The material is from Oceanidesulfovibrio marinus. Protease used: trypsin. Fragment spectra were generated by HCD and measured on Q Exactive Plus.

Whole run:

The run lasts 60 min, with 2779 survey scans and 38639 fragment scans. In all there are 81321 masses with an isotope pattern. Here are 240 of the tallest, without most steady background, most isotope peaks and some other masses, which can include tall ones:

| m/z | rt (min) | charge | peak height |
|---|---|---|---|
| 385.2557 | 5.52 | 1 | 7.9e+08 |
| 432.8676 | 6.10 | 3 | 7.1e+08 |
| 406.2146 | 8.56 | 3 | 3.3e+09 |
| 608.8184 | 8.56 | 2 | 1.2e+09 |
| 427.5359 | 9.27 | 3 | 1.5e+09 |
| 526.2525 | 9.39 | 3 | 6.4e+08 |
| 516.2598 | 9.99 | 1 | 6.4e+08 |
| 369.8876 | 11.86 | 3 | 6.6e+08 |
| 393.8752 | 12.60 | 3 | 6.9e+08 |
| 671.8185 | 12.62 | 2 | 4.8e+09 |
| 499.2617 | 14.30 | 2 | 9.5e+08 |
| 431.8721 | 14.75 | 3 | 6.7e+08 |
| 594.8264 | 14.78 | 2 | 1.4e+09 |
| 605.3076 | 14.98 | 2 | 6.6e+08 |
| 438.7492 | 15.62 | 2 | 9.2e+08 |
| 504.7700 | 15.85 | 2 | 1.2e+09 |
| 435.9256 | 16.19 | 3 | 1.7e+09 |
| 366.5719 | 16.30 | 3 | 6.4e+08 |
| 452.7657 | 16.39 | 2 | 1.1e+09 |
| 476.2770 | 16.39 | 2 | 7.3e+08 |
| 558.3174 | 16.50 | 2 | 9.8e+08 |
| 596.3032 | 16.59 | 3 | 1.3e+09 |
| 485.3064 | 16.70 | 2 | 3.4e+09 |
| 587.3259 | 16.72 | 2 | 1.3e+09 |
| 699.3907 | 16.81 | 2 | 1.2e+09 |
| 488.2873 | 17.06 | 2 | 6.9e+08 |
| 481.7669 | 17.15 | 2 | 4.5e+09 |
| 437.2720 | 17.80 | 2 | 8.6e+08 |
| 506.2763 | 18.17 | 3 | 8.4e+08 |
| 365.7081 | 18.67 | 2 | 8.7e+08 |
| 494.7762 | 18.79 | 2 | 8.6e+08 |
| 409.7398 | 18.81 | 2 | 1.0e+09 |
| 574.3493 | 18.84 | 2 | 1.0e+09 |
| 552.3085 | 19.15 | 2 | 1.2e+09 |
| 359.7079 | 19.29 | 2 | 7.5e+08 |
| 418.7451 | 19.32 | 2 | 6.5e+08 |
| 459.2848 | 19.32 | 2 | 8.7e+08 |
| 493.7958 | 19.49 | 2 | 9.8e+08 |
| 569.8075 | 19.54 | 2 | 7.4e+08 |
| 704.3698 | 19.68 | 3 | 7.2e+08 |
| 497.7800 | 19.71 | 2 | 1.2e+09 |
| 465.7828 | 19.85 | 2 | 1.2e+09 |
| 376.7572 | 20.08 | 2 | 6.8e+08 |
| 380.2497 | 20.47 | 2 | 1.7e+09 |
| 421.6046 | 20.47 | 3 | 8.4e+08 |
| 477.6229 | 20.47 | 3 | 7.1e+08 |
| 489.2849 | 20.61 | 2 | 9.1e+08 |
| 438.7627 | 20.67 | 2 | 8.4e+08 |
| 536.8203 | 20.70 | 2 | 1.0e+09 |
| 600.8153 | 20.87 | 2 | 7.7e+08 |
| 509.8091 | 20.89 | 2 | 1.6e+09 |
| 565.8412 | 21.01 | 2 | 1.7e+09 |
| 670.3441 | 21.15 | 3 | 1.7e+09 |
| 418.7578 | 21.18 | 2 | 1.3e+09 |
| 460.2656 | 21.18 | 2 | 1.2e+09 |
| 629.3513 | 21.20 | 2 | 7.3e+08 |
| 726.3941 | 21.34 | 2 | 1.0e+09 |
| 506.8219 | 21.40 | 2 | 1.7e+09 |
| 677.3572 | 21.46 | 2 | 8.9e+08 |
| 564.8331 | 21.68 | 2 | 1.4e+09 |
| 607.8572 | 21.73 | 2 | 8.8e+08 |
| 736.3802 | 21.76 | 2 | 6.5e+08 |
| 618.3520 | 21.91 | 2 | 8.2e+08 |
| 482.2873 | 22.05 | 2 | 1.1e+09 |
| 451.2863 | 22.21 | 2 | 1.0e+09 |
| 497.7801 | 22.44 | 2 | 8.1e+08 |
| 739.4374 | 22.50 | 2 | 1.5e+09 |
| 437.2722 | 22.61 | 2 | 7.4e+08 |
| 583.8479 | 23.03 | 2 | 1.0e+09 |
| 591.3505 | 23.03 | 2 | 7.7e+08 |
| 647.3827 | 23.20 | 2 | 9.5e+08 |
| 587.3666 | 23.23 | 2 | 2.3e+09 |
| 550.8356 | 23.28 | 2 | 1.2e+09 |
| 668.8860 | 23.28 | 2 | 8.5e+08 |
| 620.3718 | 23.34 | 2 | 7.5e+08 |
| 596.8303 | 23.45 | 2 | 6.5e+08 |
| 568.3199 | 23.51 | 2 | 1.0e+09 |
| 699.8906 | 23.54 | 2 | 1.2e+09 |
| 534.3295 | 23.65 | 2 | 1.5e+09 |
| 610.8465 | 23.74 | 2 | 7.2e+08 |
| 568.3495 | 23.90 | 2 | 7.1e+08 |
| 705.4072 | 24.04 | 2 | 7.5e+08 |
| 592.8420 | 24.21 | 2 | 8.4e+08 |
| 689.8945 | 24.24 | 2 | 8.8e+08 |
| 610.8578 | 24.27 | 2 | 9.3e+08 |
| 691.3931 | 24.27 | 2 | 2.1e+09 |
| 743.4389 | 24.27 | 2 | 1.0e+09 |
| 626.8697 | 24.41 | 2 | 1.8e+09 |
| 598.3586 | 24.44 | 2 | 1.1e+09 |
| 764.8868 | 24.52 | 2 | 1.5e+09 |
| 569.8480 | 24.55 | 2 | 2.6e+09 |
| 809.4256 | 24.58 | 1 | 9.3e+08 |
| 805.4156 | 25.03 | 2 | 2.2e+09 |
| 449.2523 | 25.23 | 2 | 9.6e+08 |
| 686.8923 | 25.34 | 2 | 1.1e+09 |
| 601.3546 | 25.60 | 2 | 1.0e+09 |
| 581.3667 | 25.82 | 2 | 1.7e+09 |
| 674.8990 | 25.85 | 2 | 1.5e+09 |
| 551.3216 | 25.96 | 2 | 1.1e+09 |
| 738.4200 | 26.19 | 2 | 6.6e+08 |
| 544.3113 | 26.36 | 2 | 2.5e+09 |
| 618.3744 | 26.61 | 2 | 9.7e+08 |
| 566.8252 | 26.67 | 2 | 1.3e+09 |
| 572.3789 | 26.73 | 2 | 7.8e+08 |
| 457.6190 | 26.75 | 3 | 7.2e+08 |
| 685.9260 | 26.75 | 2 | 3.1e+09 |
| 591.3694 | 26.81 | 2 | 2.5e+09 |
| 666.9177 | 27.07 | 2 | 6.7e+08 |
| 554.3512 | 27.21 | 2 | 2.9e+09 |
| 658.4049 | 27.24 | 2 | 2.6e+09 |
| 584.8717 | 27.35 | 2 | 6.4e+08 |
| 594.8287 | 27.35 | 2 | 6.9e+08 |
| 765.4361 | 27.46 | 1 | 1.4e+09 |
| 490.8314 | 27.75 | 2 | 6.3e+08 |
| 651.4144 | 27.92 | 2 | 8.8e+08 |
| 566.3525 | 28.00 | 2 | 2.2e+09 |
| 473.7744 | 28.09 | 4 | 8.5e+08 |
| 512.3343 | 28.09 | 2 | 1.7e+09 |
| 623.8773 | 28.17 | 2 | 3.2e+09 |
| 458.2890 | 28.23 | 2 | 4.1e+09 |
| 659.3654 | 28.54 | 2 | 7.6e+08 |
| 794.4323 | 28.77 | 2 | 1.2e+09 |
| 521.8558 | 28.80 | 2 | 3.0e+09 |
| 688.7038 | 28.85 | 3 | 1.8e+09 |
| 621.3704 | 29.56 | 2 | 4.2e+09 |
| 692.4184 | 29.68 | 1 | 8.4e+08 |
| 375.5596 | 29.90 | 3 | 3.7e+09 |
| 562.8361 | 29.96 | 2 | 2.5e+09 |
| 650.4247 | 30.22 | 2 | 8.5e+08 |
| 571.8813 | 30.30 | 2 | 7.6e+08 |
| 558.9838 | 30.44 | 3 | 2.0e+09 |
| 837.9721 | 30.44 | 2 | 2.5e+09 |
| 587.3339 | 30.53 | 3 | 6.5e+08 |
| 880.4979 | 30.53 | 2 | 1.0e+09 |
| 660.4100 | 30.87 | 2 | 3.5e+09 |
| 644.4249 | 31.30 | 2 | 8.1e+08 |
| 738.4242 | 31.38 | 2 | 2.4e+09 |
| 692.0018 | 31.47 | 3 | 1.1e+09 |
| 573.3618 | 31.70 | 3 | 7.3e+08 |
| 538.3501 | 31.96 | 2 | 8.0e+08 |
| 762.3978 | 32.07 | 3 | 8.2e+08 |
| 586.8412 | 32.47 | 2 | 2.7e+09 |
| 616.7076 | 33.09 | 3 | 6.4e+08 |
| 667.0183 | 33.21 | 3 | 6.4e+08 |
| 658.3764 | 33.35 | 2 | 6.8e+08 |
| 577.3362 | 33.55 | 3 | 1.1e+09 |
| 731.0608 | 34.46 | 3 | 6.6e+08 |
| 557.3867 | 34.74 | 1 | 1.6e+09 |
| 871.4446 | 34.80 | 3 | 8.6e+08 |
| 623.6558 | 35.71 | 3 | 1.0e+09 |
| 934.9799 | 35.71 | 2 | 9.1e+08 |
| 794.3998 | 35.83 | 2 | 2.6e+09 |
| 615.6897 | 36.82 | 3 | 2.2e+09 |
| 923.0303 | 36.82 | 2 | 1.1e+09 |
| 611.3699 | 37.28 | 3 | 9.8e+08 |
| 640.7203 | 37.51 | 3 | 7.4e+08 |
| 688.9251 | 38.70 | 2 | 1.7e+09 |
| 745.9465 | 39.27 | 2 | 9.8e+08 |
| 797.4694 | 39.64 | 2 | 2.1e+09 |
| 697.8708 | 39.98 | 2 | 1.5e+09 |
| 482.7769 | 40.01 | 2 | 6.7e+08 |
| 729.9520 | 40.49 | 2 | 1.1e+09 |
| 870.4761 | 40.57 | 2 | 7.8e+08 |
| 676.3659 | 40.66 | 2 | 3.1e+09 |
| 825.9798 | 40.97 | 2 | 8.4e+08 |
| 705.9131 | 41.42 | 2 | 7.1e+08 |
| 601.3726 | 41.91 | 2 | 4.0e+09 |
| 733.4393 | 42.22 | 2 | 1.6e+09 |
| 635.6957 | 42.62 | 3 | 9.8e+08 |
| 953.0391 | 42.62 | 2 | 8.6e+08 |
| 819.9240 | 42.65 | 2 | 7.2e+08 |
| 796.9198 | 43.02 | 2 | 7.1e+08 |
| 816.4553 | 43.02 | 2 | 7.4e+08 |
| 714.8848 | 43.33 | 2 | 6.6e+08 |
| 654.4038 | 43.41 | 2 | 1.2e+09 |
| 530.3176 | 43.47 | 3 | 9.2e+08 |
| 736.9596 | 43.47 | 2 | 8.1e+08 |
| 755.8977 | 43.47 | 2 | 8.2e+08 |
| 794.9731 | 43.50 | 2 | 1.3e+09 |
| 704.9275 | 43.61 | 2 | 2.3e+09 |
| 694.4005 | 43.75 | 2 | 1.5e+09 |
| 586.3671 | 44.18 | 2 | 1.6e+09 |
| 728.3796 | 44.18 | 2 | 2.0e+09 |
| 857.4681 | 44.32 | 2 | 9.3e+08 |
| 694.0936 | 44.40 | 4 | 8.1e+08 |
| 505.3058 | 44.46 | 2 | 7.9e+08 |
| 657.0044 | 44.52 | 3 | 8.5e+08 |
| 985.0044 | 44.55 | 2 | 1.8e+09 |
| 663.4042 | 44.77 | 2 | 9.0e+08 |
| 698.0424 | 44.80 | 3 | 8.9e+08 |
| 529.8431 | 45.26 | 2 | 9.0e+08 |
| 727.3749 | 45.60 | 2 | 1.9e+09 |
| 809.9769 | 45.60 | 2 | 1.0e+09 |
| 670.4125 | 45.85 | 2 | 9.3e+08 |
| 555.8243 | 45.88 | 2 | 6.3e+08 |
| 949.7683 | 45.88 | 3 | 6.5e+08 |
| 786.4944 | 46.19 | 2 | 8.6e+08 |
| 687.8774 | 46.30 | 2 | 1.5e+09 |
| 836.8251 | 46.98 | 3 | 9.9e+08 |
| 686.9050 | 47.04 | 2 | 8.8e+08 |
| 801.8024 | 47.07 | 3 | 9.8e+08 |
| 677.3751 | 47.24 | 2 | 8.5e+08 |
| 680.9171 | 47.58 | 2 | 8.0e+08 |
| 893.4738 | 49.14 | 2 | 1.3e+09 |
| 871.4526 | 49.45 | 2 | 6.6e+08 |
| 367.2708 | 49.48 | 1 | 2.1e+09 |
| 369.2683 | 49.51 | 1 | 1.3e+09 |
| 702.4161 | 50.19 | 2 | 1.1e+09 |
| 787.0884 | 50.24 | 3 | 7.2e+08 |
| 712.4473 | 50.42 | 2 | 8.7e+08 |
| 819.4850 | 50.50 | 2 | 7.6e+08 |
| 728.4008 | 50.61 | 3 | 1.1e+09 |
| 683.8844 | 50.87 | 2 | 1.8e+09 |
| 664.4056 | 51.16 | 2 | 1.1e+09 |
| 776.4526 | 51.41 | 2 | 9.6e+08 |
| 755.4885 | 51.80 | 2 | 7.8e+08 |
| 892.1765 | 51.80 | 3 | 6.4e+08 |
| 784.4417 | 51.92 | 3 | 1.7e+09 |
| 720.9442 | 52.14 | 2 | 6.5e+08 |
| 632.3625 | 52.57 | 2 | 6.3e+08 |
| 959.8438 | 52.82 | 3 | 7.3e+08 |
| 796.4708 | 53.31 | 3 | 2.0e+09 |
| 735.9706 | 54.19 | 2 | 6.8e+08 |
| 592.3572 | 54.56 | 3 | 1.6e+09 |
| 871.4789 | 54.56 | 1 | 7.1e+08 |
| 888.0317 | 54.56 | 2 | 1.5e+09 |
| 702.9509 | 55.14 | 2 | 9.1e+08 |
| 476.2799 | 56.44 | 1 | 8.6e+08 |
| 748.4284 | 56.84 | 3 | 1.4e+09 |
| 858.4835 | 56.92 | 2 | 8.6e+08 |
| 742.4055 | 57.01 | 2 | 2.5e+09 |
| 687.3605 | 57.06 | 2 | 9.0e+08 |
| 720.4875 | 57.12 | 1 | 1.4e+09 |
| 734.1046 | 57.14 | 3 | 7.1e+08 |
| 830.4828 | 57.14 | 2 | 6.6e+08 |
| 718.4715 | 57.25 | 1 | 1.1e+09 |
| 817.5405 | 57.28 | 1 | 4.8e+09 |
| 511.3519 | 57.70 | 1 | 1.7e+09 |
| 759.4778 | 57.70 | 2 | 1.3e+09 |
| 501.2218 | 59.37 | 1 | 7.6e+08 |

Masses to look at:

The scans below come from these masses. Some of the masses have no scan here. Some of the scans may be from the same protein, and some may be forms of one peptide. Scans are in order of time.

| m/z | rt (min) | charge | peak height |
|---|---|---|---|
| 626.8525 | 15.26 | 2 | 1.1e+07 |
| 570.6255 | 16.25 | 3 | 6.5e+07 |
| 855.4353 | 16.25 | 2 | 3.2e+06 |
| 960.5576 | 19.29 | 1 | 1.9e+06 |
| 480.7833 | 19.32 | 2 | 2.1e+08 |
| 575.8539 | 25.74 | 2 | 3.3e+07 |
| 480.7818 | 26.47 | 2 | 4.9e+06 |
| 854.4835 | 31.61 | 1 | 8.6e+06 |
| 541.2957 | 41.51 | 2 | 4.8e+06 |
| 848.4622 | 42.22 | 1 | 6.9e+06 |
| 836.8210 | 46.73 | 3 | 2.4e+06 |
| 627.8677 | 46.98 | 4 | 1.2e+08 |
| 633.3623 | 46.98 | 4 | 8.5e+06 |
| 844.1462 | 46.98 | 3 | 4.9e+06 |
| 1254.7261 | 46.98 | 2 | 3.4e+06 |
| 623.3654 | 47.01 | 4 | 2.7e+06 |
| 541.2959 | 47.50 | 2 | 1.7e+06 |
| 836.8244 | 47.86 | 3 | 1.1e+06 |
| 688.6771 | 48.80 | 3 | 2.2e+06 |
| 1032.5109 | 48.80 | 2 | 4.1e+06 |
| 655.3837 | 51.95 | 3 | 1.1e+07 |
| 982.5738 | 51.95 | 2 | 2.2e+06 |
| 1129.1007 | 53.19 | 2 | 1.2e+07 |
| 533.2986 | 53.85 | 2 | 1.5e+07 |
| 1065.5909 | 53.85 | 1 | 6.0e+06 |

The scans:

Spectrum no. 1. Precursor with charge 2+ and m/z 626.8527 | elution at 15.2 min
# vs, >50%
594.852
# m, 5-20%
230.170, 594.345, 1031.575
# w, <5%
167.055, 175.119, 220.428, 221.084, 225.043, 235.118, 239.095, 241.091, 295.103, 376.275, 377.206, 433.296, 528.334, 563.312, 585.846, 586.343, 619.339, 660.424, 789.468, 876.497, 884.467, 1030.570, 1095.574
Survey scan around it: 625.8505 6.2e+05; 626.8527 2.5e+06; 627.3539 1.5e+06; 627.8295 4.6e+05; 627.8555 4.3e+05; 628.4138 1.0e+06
Candidate: [TMT6plex]-M[Oxidation]SENIGK[TMT6plex] - strong, 90%
Annotated peaks:
* 230.170 = whole tag
* 376.275 = y1
* 377.206 = b1
* 433.296 = y2
* 594.852 = p-CH4SO 2+
* 660.424 = y4
* 789.468 = y5
* 876.497 = y6

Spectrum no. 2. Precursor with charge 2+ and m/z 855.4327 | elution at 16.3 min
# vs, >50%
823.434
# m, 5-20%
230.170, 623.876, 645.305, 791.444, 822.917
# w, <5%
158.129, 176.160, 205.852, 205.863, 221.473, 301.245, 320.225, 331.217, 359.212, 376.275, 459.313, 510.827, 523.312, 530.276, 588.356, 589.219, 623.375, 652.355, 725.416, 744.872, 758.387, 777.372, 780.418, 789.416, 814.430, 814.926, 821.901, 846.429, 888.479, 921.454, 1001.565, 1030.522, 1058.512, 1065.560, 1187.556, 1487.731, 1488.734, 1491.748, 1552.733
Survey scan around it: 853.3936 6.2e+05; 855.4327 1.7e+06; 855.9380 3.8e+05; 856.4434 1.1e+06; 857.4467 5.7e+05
Candidate: [TMT6plex]-EGNDLYHEM[Oxidation]K[TMT6plex] - very strong, 99%
Annotated peaks:
* 230.170 = whole tag
* 331.217 = a1
* 359.212 = b1
* 376.275 = y1
* 459.313 = y2-CH4SO
* 523.312 = y2
* 530.276 = b3
* 588.356 = y3-CH4SO
* 645.305 = b4
* 652.355 = y3
* 725.416 = y4-CH4SO
* 758.387 = b5
* 789.416 = y4
* 823.434 = p-CH4SO 2+
* 846.429 = p-H2O 2+
* 888.479 = y5-CH4SO
* 921.454 = b6
* 1001.565 = y6-CH4SO
* 1030.522 = a7
* 1058.512 = b7
* 1065.560 = y6
* 1187.556 = b8

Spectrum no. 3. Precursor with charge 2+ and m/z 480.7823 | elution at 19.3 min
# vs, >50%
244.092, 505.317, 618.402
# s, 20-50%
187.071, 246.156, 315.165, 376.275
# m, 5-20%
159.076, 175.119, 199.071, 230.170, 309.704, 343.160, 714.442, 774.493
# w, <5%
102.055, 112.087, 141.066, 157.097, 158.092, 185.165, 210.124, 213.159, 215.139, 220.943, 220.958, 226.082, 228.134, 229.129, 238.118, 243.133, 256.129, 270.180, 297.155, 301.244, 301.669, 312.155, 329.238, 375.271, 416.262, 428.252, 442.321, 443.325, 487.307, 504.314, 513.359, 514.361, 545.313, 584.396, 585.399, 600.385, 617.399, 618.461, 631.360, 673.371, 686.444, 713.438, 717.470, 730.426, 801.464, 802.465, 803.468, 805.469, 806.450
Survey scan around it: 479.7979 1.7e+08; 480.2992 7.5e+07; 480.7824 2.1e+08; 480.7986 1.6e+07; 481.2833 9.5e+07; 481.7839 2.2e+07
Candidate: DAGVLEK[TMT6plex] - very strong, 98%
Annotated peaks:
* 102.055 = imm E
* 157.097 = int(GV)
* 159.076 = a2
* 185.165 = int(VL-CO)
* 187.071 = b2
* 213.159 = int(VL)
* 215.139 = int(LE-CO)
* 226.082 = b3-H2O
* 228.134 = int(AGV)
* 230.170 = whole tag
* 243.133 = int(LE)
* 244.092 = b3
* 270.180 = int(GVL)
* 315.165 = a4
* 343.160 = b4
* 376.275 = y1
* 487.307 = y2-H2O
* 505.317 = y2
* 600.385 = y3-H2O
* 618.402 = y3
* 717.470 = y4
* 774.493 = y5

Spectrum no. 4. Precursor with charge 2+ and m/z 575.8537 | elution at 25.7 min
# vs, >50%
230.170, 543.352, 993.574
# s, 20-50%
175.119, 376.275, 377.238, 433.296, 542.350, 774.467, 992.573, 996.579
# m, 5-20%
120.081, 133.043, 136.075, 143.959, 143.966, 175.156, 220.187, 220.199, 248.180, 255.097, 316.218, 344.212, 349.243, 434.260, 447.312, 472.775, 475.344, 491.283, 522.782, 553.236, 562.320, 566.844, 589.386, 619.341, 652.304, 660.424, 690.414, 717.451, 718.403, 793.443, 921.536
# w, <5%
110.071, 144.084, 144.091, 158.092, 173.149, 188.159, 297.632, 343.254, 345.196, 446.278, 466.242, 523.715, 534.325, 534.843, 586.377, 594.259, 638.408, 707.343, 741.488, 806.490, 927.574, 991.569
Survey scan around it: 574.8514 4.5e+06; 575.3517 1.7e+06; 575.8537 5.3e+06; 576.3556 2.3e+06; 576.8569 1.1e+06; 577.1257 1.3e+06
Candidate: [TMT6plex]-FGGAGVGK[TMT6plex] - very strong, 99%
Annotated peaks:
* 120.081 = imm F
* 230.170 = whole tag
* 349.243 = a1
* 376.275 = y1
* 377.238 = b1
* 433.296 = y2
* 434.260 = b2
* 491.283 = b3
* 534.325 = a4
* 562.320 = b4
* 566.844 = p-H2O 2+
* 589.386 = y4
* 619.341 = b5
* 660.424 = y5
* 690.414 = a6
* 717.451 = y6
* 718.403 = b6
* 774.467 = y7

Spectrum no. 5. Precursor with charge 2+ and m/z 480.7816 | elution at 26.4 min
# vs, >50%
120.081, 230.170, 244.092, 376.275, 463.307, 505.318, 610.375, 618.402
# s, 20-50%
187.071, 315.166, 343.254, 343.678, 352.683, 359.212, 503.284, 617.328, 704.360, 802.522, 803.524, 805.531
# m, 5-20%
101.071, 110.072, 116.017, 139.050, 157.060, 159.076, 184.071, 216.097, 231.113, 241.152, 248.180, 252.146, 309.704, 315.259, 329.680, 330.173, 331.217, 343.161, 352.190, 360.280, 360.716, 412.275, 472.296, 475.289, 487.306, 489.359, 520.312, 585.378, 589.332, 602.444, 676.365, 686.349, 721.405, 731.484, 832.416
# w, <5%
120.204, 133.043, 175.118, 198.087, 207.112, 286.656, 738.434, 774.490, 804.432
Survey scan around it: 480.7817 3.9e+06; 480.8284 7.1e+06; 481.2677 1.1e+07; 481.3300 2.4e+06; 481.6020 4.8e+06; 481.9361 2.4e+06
The same precursor as scan 3, but 7 min later. Recurring here: that scan's b2, b3, b4, y1, y2, y3 and y5.
Candidate: DAGVLEK[TMT6plex] - very strong, 98%
Annotated peaks:
* 159.076 = a2
* 187.071 = b2
* 216.097 = a3
* 230.170 = whole tag
* 244.092 = b3
* 315.166 = a4
* 343.161 = b4
* 376.275 = y1
* 487.306 = y2-H2O
* 505.318 = y2
* 618.402 = y3
* 774.490 = y5

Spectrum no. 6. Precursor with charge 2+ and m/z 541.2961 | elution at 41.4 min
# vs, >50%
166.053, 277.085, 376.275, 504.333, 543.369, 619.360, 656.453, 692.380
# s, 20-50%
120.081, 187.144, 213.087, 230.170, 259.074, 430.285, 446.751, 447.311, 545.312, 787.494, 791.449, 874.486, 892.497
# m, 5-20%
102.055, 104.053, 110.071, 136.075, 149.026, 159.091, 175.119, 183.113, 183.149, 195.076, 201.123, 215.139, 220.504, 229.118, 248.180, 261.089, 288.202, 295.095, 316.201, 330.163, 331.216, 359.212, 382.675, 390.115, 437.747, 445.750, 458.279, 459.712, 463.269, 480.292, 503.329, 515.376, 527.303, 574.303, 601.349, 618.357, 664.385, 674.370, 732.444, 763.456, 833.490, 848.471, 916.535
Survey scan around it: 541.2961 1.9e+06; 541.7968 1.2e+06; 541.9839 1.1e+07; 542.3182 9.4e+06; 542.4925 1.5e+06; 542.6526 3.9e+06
Candidate: [TMT6plex]-TVILMEM[Oxidation] - strong, 90%; [TMT6plex]-TVLIMEM[Oxidation] - very weak, 5%
Mass alone cannot separate the I and L versions.
Annotated peaks under the best match:
* 102.055 = imm E
* 104.053 = imm M
* 166.053 = y1
* 230.170 = whole tag
* 277.085 = y2-H2O
* 295.095 = y2
* 331.216 = b1
* 430.285 = b2
* 515.376 = a3
* 543.369 = b3
* 656.453 = b4
* 787.494 = b5
* 916.535 = b6

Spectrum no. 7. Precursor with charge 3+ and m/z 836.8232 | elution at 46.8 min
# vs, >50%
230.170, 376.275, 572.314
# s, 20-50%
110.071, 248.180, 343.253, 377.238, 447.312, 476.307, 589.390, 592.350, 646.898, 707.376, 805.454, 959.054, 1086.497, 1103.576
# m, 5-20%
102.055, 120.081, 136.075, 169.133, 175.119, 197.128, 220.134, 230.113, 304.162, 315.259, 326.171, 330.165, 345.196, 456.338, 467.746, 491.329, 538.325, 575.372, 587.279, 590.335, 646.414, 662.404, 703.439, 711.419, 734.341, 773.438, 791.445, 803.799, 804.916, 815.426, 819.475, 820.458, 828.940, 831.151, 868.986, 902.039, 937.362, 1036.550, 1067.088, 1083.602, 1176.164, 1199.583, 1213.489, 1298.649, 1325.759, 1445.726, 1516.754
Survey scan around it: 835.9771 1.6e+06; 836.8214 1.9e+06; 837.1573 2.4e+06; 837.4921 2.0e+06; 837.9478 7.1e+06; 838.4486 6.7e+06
Candidate: [TMT6plex]-IINVVGRPVDELGPIDTDK[TMT6plex] - very strong, 99%
Annotated peaks:
* 102.055 = imm E
* 230.170 = whole tag
* 315.259 = a1
* 326.171 = int(PID)
* 330.165 = int(IDT)
* 343.253 = b1
* 376.275 = y1
* 456.338 = b2
* 491.329 = b7 2+
* 589.390 = b9 2+
* 592.350 = y3
* 646.898 = b10 2+
* 707.376 = y4
* 711.419 = b11 2+
* 820.458 = y5
* 831.151 = p-NH3 3+
* 959.054 = b16 2+
* 1067.088 = b18 2+
* 1083.602 = y18 2+

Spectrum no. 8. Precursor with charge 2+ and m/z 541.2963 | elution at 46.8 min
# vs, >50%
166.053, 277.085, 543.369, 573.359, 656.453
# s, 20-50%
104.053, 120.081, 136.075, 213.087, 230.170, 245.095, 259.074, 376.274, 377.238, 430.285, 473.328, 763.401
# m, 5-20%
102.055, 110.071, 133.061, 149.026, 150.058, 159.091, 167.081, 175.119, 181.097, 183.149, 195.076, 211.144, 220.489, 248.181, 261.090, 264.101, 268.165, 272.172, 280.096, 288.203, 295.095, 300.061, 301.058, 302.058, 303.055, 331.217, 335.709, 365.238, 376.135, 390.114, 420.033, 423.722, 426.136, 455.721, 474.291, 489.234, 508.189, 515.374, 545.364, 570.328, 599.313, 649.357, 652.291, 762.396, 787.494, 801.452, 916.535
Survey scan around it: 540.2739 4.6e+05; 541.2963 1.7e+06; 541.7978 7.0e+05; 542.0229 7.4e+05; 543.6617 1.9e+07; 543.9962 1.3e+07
The same precursor as scan 6, but 5 min later. The peaks in common include that scan's b1, b2, b3, b4, b5, b6, y1 and y2.
Candidate: [TMT6plex]-TVILMEM[Oxidation] - strong, 90%; [TMT6plex]-TVLIMEM[Oxidation] - very weak, 5%
Mass alone cannot separate the I and L versions.
Annotated peaks under the best match:
* 102.055 = imm E
* 104.053 = imm M
* 166.053 = y1
* 230.170 = whole tag
* 277.085 = y2-H2O
* 295.095 = y2
* 331.217 = b1
* 426.136 = y3
* 430.285 = b2
* 515.374 = a3
* 543.369 = b3
* 656.453 = b4
* 787.494 = b5
* 916.535 = b6

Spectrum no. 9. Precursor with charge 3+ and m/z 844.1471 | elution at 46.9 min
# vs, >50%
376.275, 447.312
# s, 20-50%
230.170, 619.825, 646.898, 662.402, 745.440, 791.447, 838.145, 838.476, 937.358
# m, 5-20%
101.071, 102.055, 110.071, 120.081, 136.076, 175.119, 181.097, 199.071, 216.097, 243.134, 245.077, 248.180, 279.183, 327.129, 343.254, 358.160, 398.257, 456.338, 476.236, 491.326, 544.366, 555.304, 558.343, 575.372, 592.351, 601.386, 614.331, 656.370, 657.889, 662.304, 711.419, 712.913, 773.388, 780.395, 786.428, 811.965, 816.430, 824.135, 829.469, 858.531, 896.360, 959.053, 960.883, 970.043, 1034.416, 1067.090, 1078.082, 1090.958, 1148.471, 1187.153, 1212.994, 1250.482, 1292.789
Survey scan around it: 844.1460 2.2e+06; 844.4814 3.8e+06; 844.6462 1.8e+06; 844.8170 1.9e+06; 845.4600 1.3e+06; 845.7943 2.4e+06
Candidate: [TMT6plex]-IINVVGRPVDELGPIDTDK[TMT6plex] with a sodium ion in place of a proton (+21.982 Da); the site is not settled - weak, 40%
Annotated peaks:
* 102.055 = imm E
* 230.170 = whole tag
* 343.254 = b1
* 358.160 = int(DEL)
* 376.275 = y1
* 456.338 = b2
* 491.326 = b7 2+
* 555.304 = y8 2+
* 592.351 = y3
* 619.825 = y9 2+
* 646.898 = b10 2+
* 711.419 = b11 2+
* 838.145 = p-H2O 3+
* 838.476 = p-NH3 3+
* 970.043 = b16 2+
* 1078.082 = b18 2+
* 1292.789 = b10

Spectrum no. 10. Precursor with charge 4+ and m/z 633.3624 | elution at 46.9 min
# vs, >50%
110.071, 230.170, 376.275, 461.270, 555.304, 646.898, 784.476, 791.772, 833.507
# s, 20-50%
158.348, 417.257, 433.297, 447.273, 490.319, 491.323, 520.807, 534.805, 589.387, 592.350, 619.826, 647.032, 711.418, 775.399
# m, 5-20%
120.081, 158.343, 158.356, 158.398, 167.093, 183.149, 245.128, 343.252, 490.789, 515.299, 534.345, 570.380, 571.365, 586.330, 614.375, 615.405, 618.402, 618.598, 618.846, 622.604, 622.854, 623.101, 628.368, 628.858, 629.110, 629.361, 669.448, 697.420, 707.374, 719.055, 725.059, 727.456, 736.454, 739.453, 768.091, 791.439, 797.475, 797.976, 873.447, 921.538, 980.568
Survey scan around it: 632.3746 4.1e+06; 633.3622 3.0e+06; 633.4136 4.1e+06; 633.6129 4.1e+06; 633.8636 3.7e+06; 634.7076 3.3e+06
Relative to scan 7, the neutral mass is about 21.97 Da heavier. The peaks in common include scan 7's b1, b7 2+, b9 2+, b10 2+, b11 2+, y1 and y3.
Candidate: [TMT6plex]-IINVVGRPVDELGPIDTDK[TMT6plex] and a sodium ion in place of a proton (+21.982 Da), position not fixed by the fragments - strong, 90%
Annotated peaks:
* 230.170 = whole tag
* 343.252 = b1
* 376.275 = y1
* 491.323 = b7 2+
* 555.304 = y8 2+
* 570.380 = b3
* 589.387 = b9 2+
* 592.350 = y3
* 619.826 = y9 2+
* 628.858 = p-H2O 4+
* 629.110 = p-NH3 4+
* 629.361 = p-NH3 4+ isotope
* 646.898 = b10 2+
* 669.448 = b4
* 711.418 = b11 2+
* 775.399 = y12 2+
* 873.447 = y14-NH3 2+

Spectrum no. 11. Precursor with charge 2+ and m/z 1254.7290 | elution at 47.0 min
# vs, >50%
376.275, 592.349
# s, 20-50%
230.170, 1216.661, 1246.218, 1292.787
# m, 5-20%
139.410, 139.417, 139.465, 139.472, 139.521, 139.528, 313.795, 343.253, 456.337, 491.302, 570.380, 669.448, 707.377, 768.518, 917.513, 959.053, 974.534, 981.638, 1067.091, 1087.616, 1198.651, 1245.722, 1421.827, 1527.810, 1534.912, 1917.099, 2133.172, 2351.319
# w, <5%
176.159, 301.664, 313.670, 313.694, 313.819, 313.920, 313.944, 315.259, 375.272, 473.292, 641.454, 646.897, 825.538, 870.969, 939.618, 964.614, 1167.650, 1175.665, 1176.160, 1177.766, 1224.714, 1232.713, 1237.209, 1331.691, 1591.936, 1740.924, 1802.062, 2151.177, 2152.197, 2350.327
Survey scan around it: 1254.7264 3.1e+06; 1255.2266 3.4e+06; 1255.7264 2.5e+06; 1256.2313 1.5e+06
The same neutral mass as scan 7, at another charge and at about the same time. The peaks in common include scan 7's b1, b2, b10 2+, b16 2+, b18 2+, y1, y3 and y4.
Candidate: [TMT6plex]-IINVVGRPVDELGPIDTDK[TMT6plex] - very strong, 99%
Annotated peaks:
* 230.170 = whole tag
* 315.259 = a1
* 343.253 = b1
* 376.275 = y1
* 456.337 = b2
* 473.292 = y2-H2O
* 491.302 = y2
* 570.380 = b3
* 592.349 = y3
* 641.454 = a4
* 646.897 = b10 2+
* 669.448 = b4
* 707.377 = y4
* 768.518 = b5
* 825.538 = b6
* 870.969 = y14 2+
* 917.513 = y6
* 959.053 = b16 2+
* 964.614 = b7-NH3
* 974.534 = y7
* 981.638 = b7
* 1067.091 = b18 2+
* 1087.616 = y8
* 1177.766 = b9
* 1198.651 = y9-H2O
* 1216.661 = y9
* 1245.722 = p-H2O 2+
* 1246.218 = p-NH3 2+
* 1292.787 = b10
* 1331.691 = y10
* 1421.827 = b11
* 1527.810 = y12
* 1534.912 = b12
* 1591.936 = b13
* 1740.924 = y14
* 1802.062 = b15
* 1917.099 = b16
* 2133.172 = b18

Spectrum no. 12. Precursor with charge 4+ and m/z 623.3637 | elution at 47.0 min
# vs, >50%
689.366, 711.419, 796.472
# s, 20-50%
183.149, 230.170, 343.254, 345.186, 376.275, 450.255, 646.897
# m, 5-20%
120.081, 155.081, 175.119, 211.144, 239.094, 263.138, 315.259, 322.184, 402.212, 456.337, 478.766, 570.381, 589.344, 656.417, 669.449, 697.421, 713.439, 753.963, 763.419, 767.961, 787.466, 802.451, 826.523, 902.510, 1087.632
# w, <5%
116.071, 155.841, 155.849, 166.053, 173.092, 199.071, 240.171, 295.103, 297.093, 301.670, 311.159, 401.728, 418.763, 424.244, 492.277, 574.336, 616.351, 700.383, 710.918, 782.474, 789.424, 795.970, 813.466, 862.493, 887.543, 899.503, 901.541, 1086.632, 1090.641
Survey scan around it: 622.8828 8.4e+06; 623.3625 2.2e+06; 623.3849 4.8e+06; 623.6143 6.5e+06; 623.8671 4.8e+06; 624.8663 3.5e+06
Candidate: [TMT6plex]-IINVVGRPVDELGPIDT[Dehydrated]DK[TMT6plex] - weak, 45%; [TMT6plex]-IINVVGRPVDELGPIDTD[Dehydrated]K[TMT6plex] - very weak, 30%; [TMT6plex]-IINVVGRPVDELGPID[Dehydrated]TDK[TMT6plex] - very weak, 15%
The fragments leave the site open.
Annotated peaks under the best match:
* 155.081 = int(GP)
* 183.149 = int(PI-CO)
* 199.071 = int(DT[Dehydrated])
* 211.144 = int(PI)
* 230.170 = whole tag
* 315.259 = a1
* 343.254 = b1
* 345.186 = y4 2+
* 376.275 = y1
* 401.728 = y5 2+
* 450.255 = y6 2+
* 456.337 = b2
* 478.766 = y7 2+
* 570.381 = b3
* 574.336 = y3
* 646.897 = b10 2+
* 669.449 = b4
* 689.366 = y4
* 711.419 = b11 2+
* 767.961 = b12 2+
* 787.466 = b13-H2O 2+
* 796.472 = b13 2+
* 802.451 = y5
* 899.503 = y6
* 901.541 = b15 2+

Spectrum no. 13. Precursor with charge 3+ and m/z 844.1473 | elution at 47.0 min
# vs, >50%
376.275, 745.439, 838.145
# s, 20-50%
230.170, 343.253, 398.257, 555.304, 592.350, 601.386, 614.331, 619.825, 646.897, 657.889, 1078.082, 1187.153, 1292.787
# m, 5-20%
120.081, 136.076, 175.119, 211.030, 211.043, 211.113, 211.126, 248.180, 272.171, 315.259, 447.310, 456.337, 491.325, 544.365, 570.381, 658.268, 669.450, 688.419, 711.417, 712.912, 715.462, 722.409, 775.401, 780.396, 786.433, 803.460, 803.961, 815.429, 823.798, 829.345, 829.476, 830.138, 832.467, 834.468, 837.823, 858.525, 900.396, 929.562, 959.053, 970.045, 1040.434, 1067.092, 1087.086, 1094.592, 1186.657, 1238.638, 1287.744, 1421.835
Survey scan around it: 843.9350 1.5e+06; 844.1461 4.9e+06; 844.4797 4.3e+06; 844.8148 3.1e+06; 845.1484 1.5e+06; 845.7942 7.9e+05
Same neutral mass as scan 10, at another charge and at about the same time. Recurring here: that scan's b7 2+, b10 2+, b11 2+, y1, y3, y8 2+, y9 2+ and y12 2+.
Candidate: [TMT6plex]-IINVVGRPVDELGPIDTDK[TMT6plex] with a sodium ion in place of a proton (+21.982 Da) (unlocalised) - strong, 90%
Annotated peaks:
* 230.170 = whole tag
* 315.259 = a1
* 343.253 = b1
* 376.275 = y1
* 456.337 = b2
* 491.325 = b7 2+
* 555.304 = y8 2+
* 570.381 = b3
* 592.350 = y3
* 619.825 = y9 2+
* 646.897 = b10 2+
* 669.450 = b4
* 711.417 = b11 2+
* 775.401 = y12 2+
* 838.145 = p-H2O 3+
* 970.045 = b16 2+
* 1078.082 = b18 2+
* 1094.592 = y18 2+
* 1238.638 = y9
* 1292.787 = b10
* 1421.835 = b11

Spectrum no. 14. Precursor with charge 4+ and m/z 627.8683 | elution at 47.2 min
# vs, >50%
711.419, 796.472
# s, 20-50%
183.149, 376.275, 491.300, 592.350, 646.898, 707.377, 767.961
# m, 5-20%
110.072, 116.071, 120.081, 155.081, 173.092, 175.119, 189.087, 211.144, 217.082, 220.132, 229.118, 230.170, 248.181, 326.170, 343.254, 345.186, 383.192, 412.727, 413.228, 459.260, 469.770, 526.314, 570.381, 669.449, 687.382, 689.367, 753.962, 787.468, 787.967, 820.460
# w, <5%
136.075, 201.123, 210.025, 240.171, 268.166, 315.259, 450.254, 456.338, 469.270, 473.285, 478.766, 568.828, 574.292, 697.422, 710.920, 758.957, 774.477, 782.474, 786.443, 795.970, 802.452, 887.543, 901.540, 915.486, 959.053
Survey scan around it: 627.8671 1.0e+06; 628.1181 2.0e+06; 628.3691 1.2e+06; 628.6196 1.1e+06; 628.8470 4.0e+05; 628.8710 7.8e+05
The same neutral mass as scan 11, in a different charge state and at about the same time. Recurring here: scan 11's b3, b4, b10 2+, b16 2+, y1, y2, y3 and y4.
Candidate: [TMT6plex]-IINVVGRPVDELGPIDTDK[TMT6plex] - very strong, 99%
Annotated peaks:
* 155.081 = int(GP)
* 183.149 = int(PI-CO)
* 189.087 = int(DT-CO)
* 201.123 = int(ID-CO)
* 211.144 = int(PI)
* 217.082 = int(DT)
* 229.118 = int(ID)
* 230.170 = whole tag
* 268.166 = int(LGP)
* 315.259 = a1
* 326.170 = int(PID)
* 343.254 = b1
* 345.186 = y4-H2O 2+
* 376.275 = y1
* 383.192 = int(GPID)
* 450.254 = y6-H2O 2+
* 456.338 = b2
* 459.260 = y6 2+
* 478.766 = y7-H2O 2+
* 491.300 = y2
* 570.381 = b3
* 592.350 = y3
* 646.898 = b10 2+
* 669.449 = b4
* 689.367 = y4-H2O
* 707.377 = y4
* 711.419 = b11 2+
* 758.957 = b12-H2O 2+
* 767.961 = b12 2+
* 787.468 = b13-H2O 2+
* 787.967 = b13-H2O 2+ isotope
* 796.472 = b13 2+
* 802.452 = y5-H2O
* 820.460 = y5
* 901.540 = b15 2+
* 959.053 = b16 2+

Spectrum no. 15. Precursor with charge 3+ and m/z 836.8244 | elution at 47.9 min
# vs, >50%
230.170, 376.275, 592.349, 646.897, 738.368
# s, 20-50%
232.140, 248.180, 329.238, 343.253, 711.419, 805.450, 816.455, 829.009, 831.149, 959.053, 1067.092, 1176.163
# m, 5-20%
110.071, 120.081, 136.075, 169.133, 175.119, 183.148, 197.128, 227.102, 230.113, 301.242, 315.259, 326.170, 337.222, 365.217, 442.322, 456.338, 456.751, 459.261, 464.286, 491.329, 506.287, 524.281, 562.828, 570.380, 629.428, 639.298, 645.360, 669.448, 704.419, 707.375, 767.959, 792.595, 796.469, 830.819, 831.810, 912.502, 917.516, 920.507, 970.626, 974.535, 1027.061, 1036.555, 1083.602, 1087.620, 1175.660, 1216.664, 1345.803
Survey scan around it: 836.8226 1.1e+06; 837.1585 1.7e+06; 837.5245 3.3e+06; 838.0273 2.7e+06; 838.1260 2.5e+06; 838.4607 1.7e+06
The same precursor as scan 7. Recurring here: that scan's b10 2+, b11 2+, b16 2+, b18 2+, y1, y3, y4 and y18 2+.
Candidate: [TMT6plex]-IINVVGRPVDELGPIDTDK[TMT6plex] - very strong, 99%
Annotated peaks:
* 169.133 = int(PV-CO)
* 197.128 = int(PV)
* 230.170 = whole tag
* 315.259 = a1
* 326.170 = int(PID)
* 343.253 = b1
* 376.275 = y1
* 456.338 = b2
* 459.261 = y6 2+
* 491.329 = b7 2+
* 570.380 = b3
* 592.349 = y3
* 646.897 = b10 2+
* 669.448 = b4
* 707.375 = y4
* 711.419 = b11 2+
* 767.959 = b12 2+
* 796.469 = b13 2+
* 830.819 = p-H2O 3+
* 831.149 = p-NH3 3+
* 917.516 = y6
* 920.507 = y15 2+
* 959.053 = b16 2+
* 974.535 = y7
* 1027.061 = y17 2+
* 1067.092 = b18 2+
* 1083.602 = y18 2+
* 1087.620 = y8
* 1216.664 = y9

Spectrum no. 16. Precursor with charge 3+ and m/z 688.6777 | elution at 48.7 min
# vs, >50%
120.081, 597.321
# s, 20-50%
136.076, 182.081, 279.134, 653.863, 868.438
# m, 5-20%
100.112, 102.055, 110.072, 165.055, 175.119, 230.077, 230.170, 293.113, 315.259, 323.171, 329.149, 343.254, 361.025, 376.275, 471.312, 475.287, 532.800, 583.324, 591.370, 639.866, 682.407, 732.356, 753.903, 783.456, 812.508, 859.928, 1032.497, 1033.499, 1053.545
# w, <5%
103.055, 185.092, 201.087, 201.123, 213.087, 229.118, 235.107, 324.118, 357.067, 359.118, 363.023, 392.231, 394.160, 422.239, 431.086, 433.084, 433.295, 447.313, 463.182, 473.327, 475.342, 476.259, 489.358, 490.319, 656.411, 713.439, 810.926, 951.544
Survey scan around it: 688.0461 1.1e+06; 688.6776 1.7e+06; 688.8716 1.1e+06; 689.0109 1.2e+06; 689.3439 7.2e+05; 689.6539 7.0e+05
Candidate: [TMT6plex]-AILEGVHDELAENDFY - very strong, 98%
Annotated peaks:
* 102.055 = imm E
* 110.072 = imm H
* 120.081 = imm F
* 136.076 = imm Y
* 182.081 = y1
* 201.087 = int(AE)
* 230.077 = int(ND)
* 230.170 = whole tag
* 329.149 = y2
* 359.118 = int(END)
* 475.287 = b7 2+
* 532.800 = b8 2+
* 597.321 = b9 2+
* 653.863 = b10 2+
* 713.439 = b5
* 753.903 = b12 2+
* 810.926 = b13 2+
* 812.508 = b6
* 859.928 = b14-NH3 2+
* 868.438 = b14 2+

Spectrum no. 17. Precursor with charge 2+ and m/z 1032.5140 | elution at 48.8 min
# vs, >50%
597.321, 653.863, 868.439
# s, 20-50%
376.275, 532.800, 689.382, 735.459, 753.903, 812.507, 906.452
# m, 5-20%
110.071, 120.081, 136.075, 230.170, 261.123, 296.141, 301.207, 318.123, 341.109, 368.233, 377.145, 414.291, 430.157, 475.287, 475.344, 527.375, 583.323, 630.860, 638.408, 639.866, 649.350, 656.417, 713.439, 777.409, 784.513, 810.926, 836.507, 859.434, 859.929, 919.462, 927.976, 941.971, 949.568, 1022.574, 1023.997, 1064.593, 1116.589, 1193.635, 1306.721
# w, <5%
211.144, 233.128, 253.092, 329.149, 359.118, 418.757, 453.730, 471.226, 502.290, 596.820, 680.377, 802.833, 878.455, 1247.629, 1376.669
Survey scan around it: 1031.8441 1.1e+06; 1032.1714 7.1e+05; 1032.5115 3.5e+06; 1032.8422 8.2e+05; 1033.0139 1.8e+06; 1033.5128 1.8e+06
Same neutral mass as scan 16, in a different charge state and at about the same time. The peaks in common include that scan's b6, b8 2+, b9 2+, b10 2+, b12 2+, b13 2+, b14 2+ and y2.
Candidate: [TMT6plex]-AILEGVHDELAENDFY - very strong, 99%
Annotated peaks:
* 110.071 = imm H
* 120.081 = imm F
* 136.075 = imm Y
* 230.170 = whole tag
* 253.092 = int(HD)
* 301.207 = b1
* 329.149 = y2
* 341.109 = int(END-H2O)
* 359.118 = int(END)
* 377.145 = int(NDF)
* 414.291 = b2
* 430.157 = int(AEND)
* 527.375 = b3
* 532.800 = b8 2+
* 597.321 = b9 2+
* 638.408 = b4-H2O
* 653.863 = b10 2+
* 656.417 = b4
* 680.377 = b11-H2O 2+
* 689.382 = b11 2+
* 713.439 = b5
* 753.903 = b12 2+
* 784.513 = a6
* 810.926 = b13 2+
* 812.507 = b6
* 859.434 = b14-H2O 2+
* 859.929 = b14-NH3 2+
* 868.439 = b14 2+
* 941.971 = b15 2+
* 949.568 = b7
* 1023.997 = p-NH3 2+
* 1064.593 = b8
* 1193.635 = b9
* 1306.721 = b10

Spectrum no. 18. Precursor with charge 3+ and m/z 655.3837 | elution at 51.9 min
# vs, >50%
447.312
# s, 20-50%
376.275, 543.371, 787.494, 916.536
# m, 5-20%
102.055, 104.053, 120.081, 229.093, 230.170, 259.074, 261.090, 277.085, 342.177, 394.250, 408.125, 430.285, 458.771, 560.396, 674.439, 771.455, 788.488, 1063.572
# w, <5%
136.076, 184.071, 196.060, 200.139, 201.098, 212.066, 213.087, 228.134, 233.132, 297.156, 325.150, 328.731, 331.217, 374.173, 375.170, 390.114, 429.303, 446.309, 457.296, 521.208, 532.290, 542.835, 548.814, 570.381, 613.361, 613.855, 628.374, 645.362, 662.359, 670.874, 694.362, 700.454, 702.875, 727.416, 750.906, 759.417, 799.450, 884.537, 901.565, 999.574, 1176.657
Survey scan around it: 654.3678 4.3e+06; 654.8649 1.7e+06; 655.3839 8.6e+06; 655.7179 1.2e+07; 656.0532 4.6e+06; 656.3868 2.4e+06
Compared with scan 8, the neutral mass is about 882.55 Da heavier. Shared peaks include that scan's b1, b2, b3, b5 and b6.
Candidate: [TMT6plex]-TVILMEM[Oxidation]INNIAK[TMT6plex] - very strong, 99%
Annotated peaks:
* 102.055 = imm E
* 104.053 = imm M
* 200.139 = int(IN-CO)
* 201.098 = int(NN-CO)
* 228.134 = int(IN)
* 229.093 = int(NN)
* 230.170 = whole tag
* 259.074 = int(EM[Oxidation]-H2O)
* 261.090 = int(ME)
* 277.085 = int(EM[Oxidation])
* 331.217 = b1
* 342.177 = int(INN)
* 374.173 = int(LME)
* 375.170 = int(M[Oxidation]IN)
* 376.275 = y1
* 390.114 = int(MEM[Oxidation]-H2O)
* 408.125 = int(MEM[Oxidation])
* 429.303 = y2-H2O
* 430.285 = b2
* 447.312 = y2
* 521.208 = int(LMEM[Oxidation])
* 543.371 = b3
* 560.396 = y3
* 674.439 = y4
* 702.875 = y10-NH3 2+
* 759.417 = y11-NH3 2+
* 771.455 = y5-NH3
* 787.494 = b5
* 788.488 = y5
* 884.537 = y6-NH3
* 901.565 = y6
* 916.536 = b6
* 999.574 = b7-CH4SO
* 1063.572 = b7
* 1176.657 = b8

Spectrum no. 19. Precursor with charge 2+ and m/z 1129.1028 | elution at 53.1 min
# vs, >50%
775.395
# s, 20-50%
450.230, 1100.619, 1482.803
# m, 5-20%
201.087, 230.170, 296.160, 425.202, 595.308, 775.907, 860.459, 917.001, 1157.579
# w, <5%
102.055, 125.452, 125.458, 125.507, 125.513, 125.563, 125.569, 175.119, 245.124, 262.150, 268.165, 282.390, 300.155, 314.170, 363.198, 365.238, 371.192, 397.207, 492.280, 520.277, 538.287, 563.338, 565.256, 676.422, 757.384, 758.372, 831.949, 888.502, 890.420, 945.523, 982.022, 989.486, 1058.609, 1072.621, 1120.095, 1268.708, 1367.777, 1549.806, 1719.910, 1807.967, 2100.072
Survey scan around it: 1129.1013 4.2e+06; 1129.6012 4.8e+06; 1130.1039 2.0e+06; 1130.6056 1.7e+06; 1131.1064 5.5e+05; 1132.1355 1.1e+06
Candidate: [TMT6plex]-Q[Ammonia-loss]IAELGIYPAVDPLDSTSR - moderate, 65%
Annotated peaks:
* 102.055 = imm E
* 175.119 = y1
* 201.087 = int(AE)
* 230.170 = whole tag
* 245.124 = y2-NH3
* 262.150 = y2
* 268.165 = int(PAV)
* 296.160 = int(IAE-H2O)
* 300.155 = int(ELG)
* 314.170 = int(IAE)
* 363.198 = y3
* 371.192 = int(AELG)
* 450.230 = y4
* 565.256 = y5
* 757.384 = y7-H2O
* 758.372 = y7-NH3
* 775.395 = y7
* 890.420 = y8
* 989.486 = y9
* 1072.621 = a8
* 1100.619 = b8
* 1120.095 = p-H2O 2+
* 1157.579 = y11
* 1268.708 = b10
* 1367.777 = b11
* 1482.803 = b12
* 1807.967 = b15

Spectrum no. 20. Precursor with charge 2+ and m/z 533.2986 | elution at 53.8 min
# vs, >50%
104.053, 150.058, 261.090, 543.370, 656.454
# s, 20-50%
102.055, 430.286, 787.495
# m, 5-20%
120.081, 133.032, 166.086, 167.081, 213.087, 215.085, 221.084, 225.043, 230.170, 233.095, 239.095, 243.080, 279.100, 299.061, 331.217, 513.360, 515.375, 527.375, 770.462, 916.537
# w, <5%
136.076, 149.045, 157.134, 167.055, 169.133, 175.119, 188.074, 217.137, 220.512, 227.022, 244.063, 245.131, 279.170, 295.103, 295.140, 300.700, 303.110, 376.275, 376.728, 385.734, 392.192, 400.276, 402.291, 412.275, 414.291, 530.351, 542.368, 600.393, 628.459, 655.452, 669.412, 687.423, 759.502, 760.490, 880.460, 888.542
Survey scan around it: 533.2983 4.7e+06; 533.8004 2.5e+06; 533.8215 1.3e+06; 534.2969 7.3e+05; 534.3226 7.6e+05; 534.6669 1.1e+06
Compared with scan 6, this peptide measures about 16.00 Da lighter. Recurring here: that scan's b1, b2, b3, b4, b5 and b6. Shifted by that mass: scan 6's y1 to 150.058, y2 to 279.100.
Candidate: [TMT6plex]-TVILMEM - strong, 90%; [TMT6plex]-TVLIMEM - very weak, 5%
Mass alone cannot separate the I and L versions.
Annotated peaks under the best match:
* 102.055 = imm E
* 104.053 = imm M
* 150.058 = y1
* 217.137 = int(LM-CO)
* 230.170 = whole tag
* 245.131 = int(LM)
* 261.090 = y2-H2O
* 279.100 = y2
* 331.217 = b1
* 402.291 = a2
* 412.275 = b2-H2O
* 430.286 = b2
* 515.375 = a3
* 543.370 = b3
* 628.459 = a4
* 656.454 = b4
* 759.502 = a5
* 787.495 = b5
* 888.542 = a6
* 916.537 = b6

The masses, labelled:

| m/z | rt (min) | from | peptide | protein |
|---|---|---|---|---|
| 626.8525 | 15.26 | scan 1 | [TMT6plex]-M[Oxidation]SENIGK[TMT6plex] | atpD |
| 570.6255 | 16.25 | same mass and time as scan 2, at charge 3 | [TMT6plex]-EGNDLYHEM[Oxidation]K[TMT6plex] | atpD |
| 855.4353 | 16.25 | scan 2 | [TMT6plex]-EGNDLYHEM[Oxidation]K[TMT6plex] | atpD |
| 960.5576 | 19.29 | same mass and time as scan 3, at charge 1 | DAGVLEK[TMT6plex] | atpD |
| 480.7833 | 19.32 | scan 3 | DAGVLEK[TMT6plex] | atpD |
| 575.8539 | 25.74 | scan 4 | [TMT6plex]-FGGAGVGK[TMT6plex] | atpD |
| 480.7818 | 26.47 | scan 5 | DAGVLEK[TMT6plex] | atpD |
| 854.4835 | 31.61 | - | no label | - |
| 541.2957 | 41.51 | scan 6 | [TMT6plex]-TVILMEM[Oxidation] | atpD |
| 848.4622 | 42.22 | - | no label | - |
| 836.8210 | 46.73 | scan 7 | [TMT6plex]-IINVVGRPVDELGPIDTDK[TMT6plex] | atpD |
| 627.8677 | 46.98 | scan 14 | [TMT6plex]-IINVVGRPVDELGPIDTDK[TMT6plex] | atpD |
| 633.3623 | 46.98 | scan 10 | [TMT6plex]-IINVVGRPVDELGPIDTDK[TMT6plex] with a sodium ion in place of a proton (+21.982 Da) (unlocalised) | atpD |
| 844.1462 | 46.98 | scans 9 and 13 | [TMT6plex]-IINVVGRPVDELGPIDTDK[TMT6plex], carrying a sodium ion in place of a proton (+21.982 Da) at an undetermined site | atpD |
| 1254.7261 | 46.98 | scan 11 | [TMT6plex]-IINVVGRPVDELGPIDTDK[TMT6plex] | atpD |
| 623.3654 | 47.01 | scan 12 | [TMT6plex]-IINVVGRPVDELGPIDT[Dehydrated]DK[TMT6plex] (site uncertain) | atpD |
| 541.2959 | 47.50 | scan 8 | [TMT6plex]-TVILMEM[Oxidation] | atpD |
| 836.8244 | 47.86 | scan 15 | [TMT6plex]-IINVVGRPVDELGPIDTDK[TMT6plex] | atpD |
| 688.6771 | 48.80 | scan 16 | [TMT6plex]-AILEGVHDELAENDFY | atpD |
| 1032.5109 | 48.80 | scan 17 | [TMT6plex]-AILEGVHDELAENDFY | atpD |
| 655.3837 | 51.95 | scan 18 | [TMT6plex]-TVILMEM[Oxidation]INNIAK[TMT6plex] | atpD |
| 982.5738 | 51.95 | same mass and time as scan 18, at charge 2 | [TMT6plex]-TVILMEM[Oxidation]INNIAK[TMT6plex] | atpD |
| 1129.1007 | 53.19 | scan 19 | [TMT6plex]-Q[Ammonia-loss]IAELGIYPAVDPLDSTSR (uncertain) | atpD, if the peptide is right |
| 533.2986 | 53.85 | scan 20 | [TMT6plex]-TVILMEM | atpD |
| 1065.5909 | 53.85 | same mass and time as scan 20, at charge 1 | [TMT6plex]-TVILMEM | atpD |

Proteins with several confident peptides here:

- Scans 1, 2, 3, 4, 5, 6, 7, 8, 10, 11, 12, 13, 14, 15, 16, 17, 18 and 20: 8 peptides of ATP synthase subunit beta (atpD, A0A6P1ZNR4). These scans cover residues 1-7, 94-112, 155-175, 192-208 and 437-452 of its 471 residues. Scans 9 and 19 may belong here too.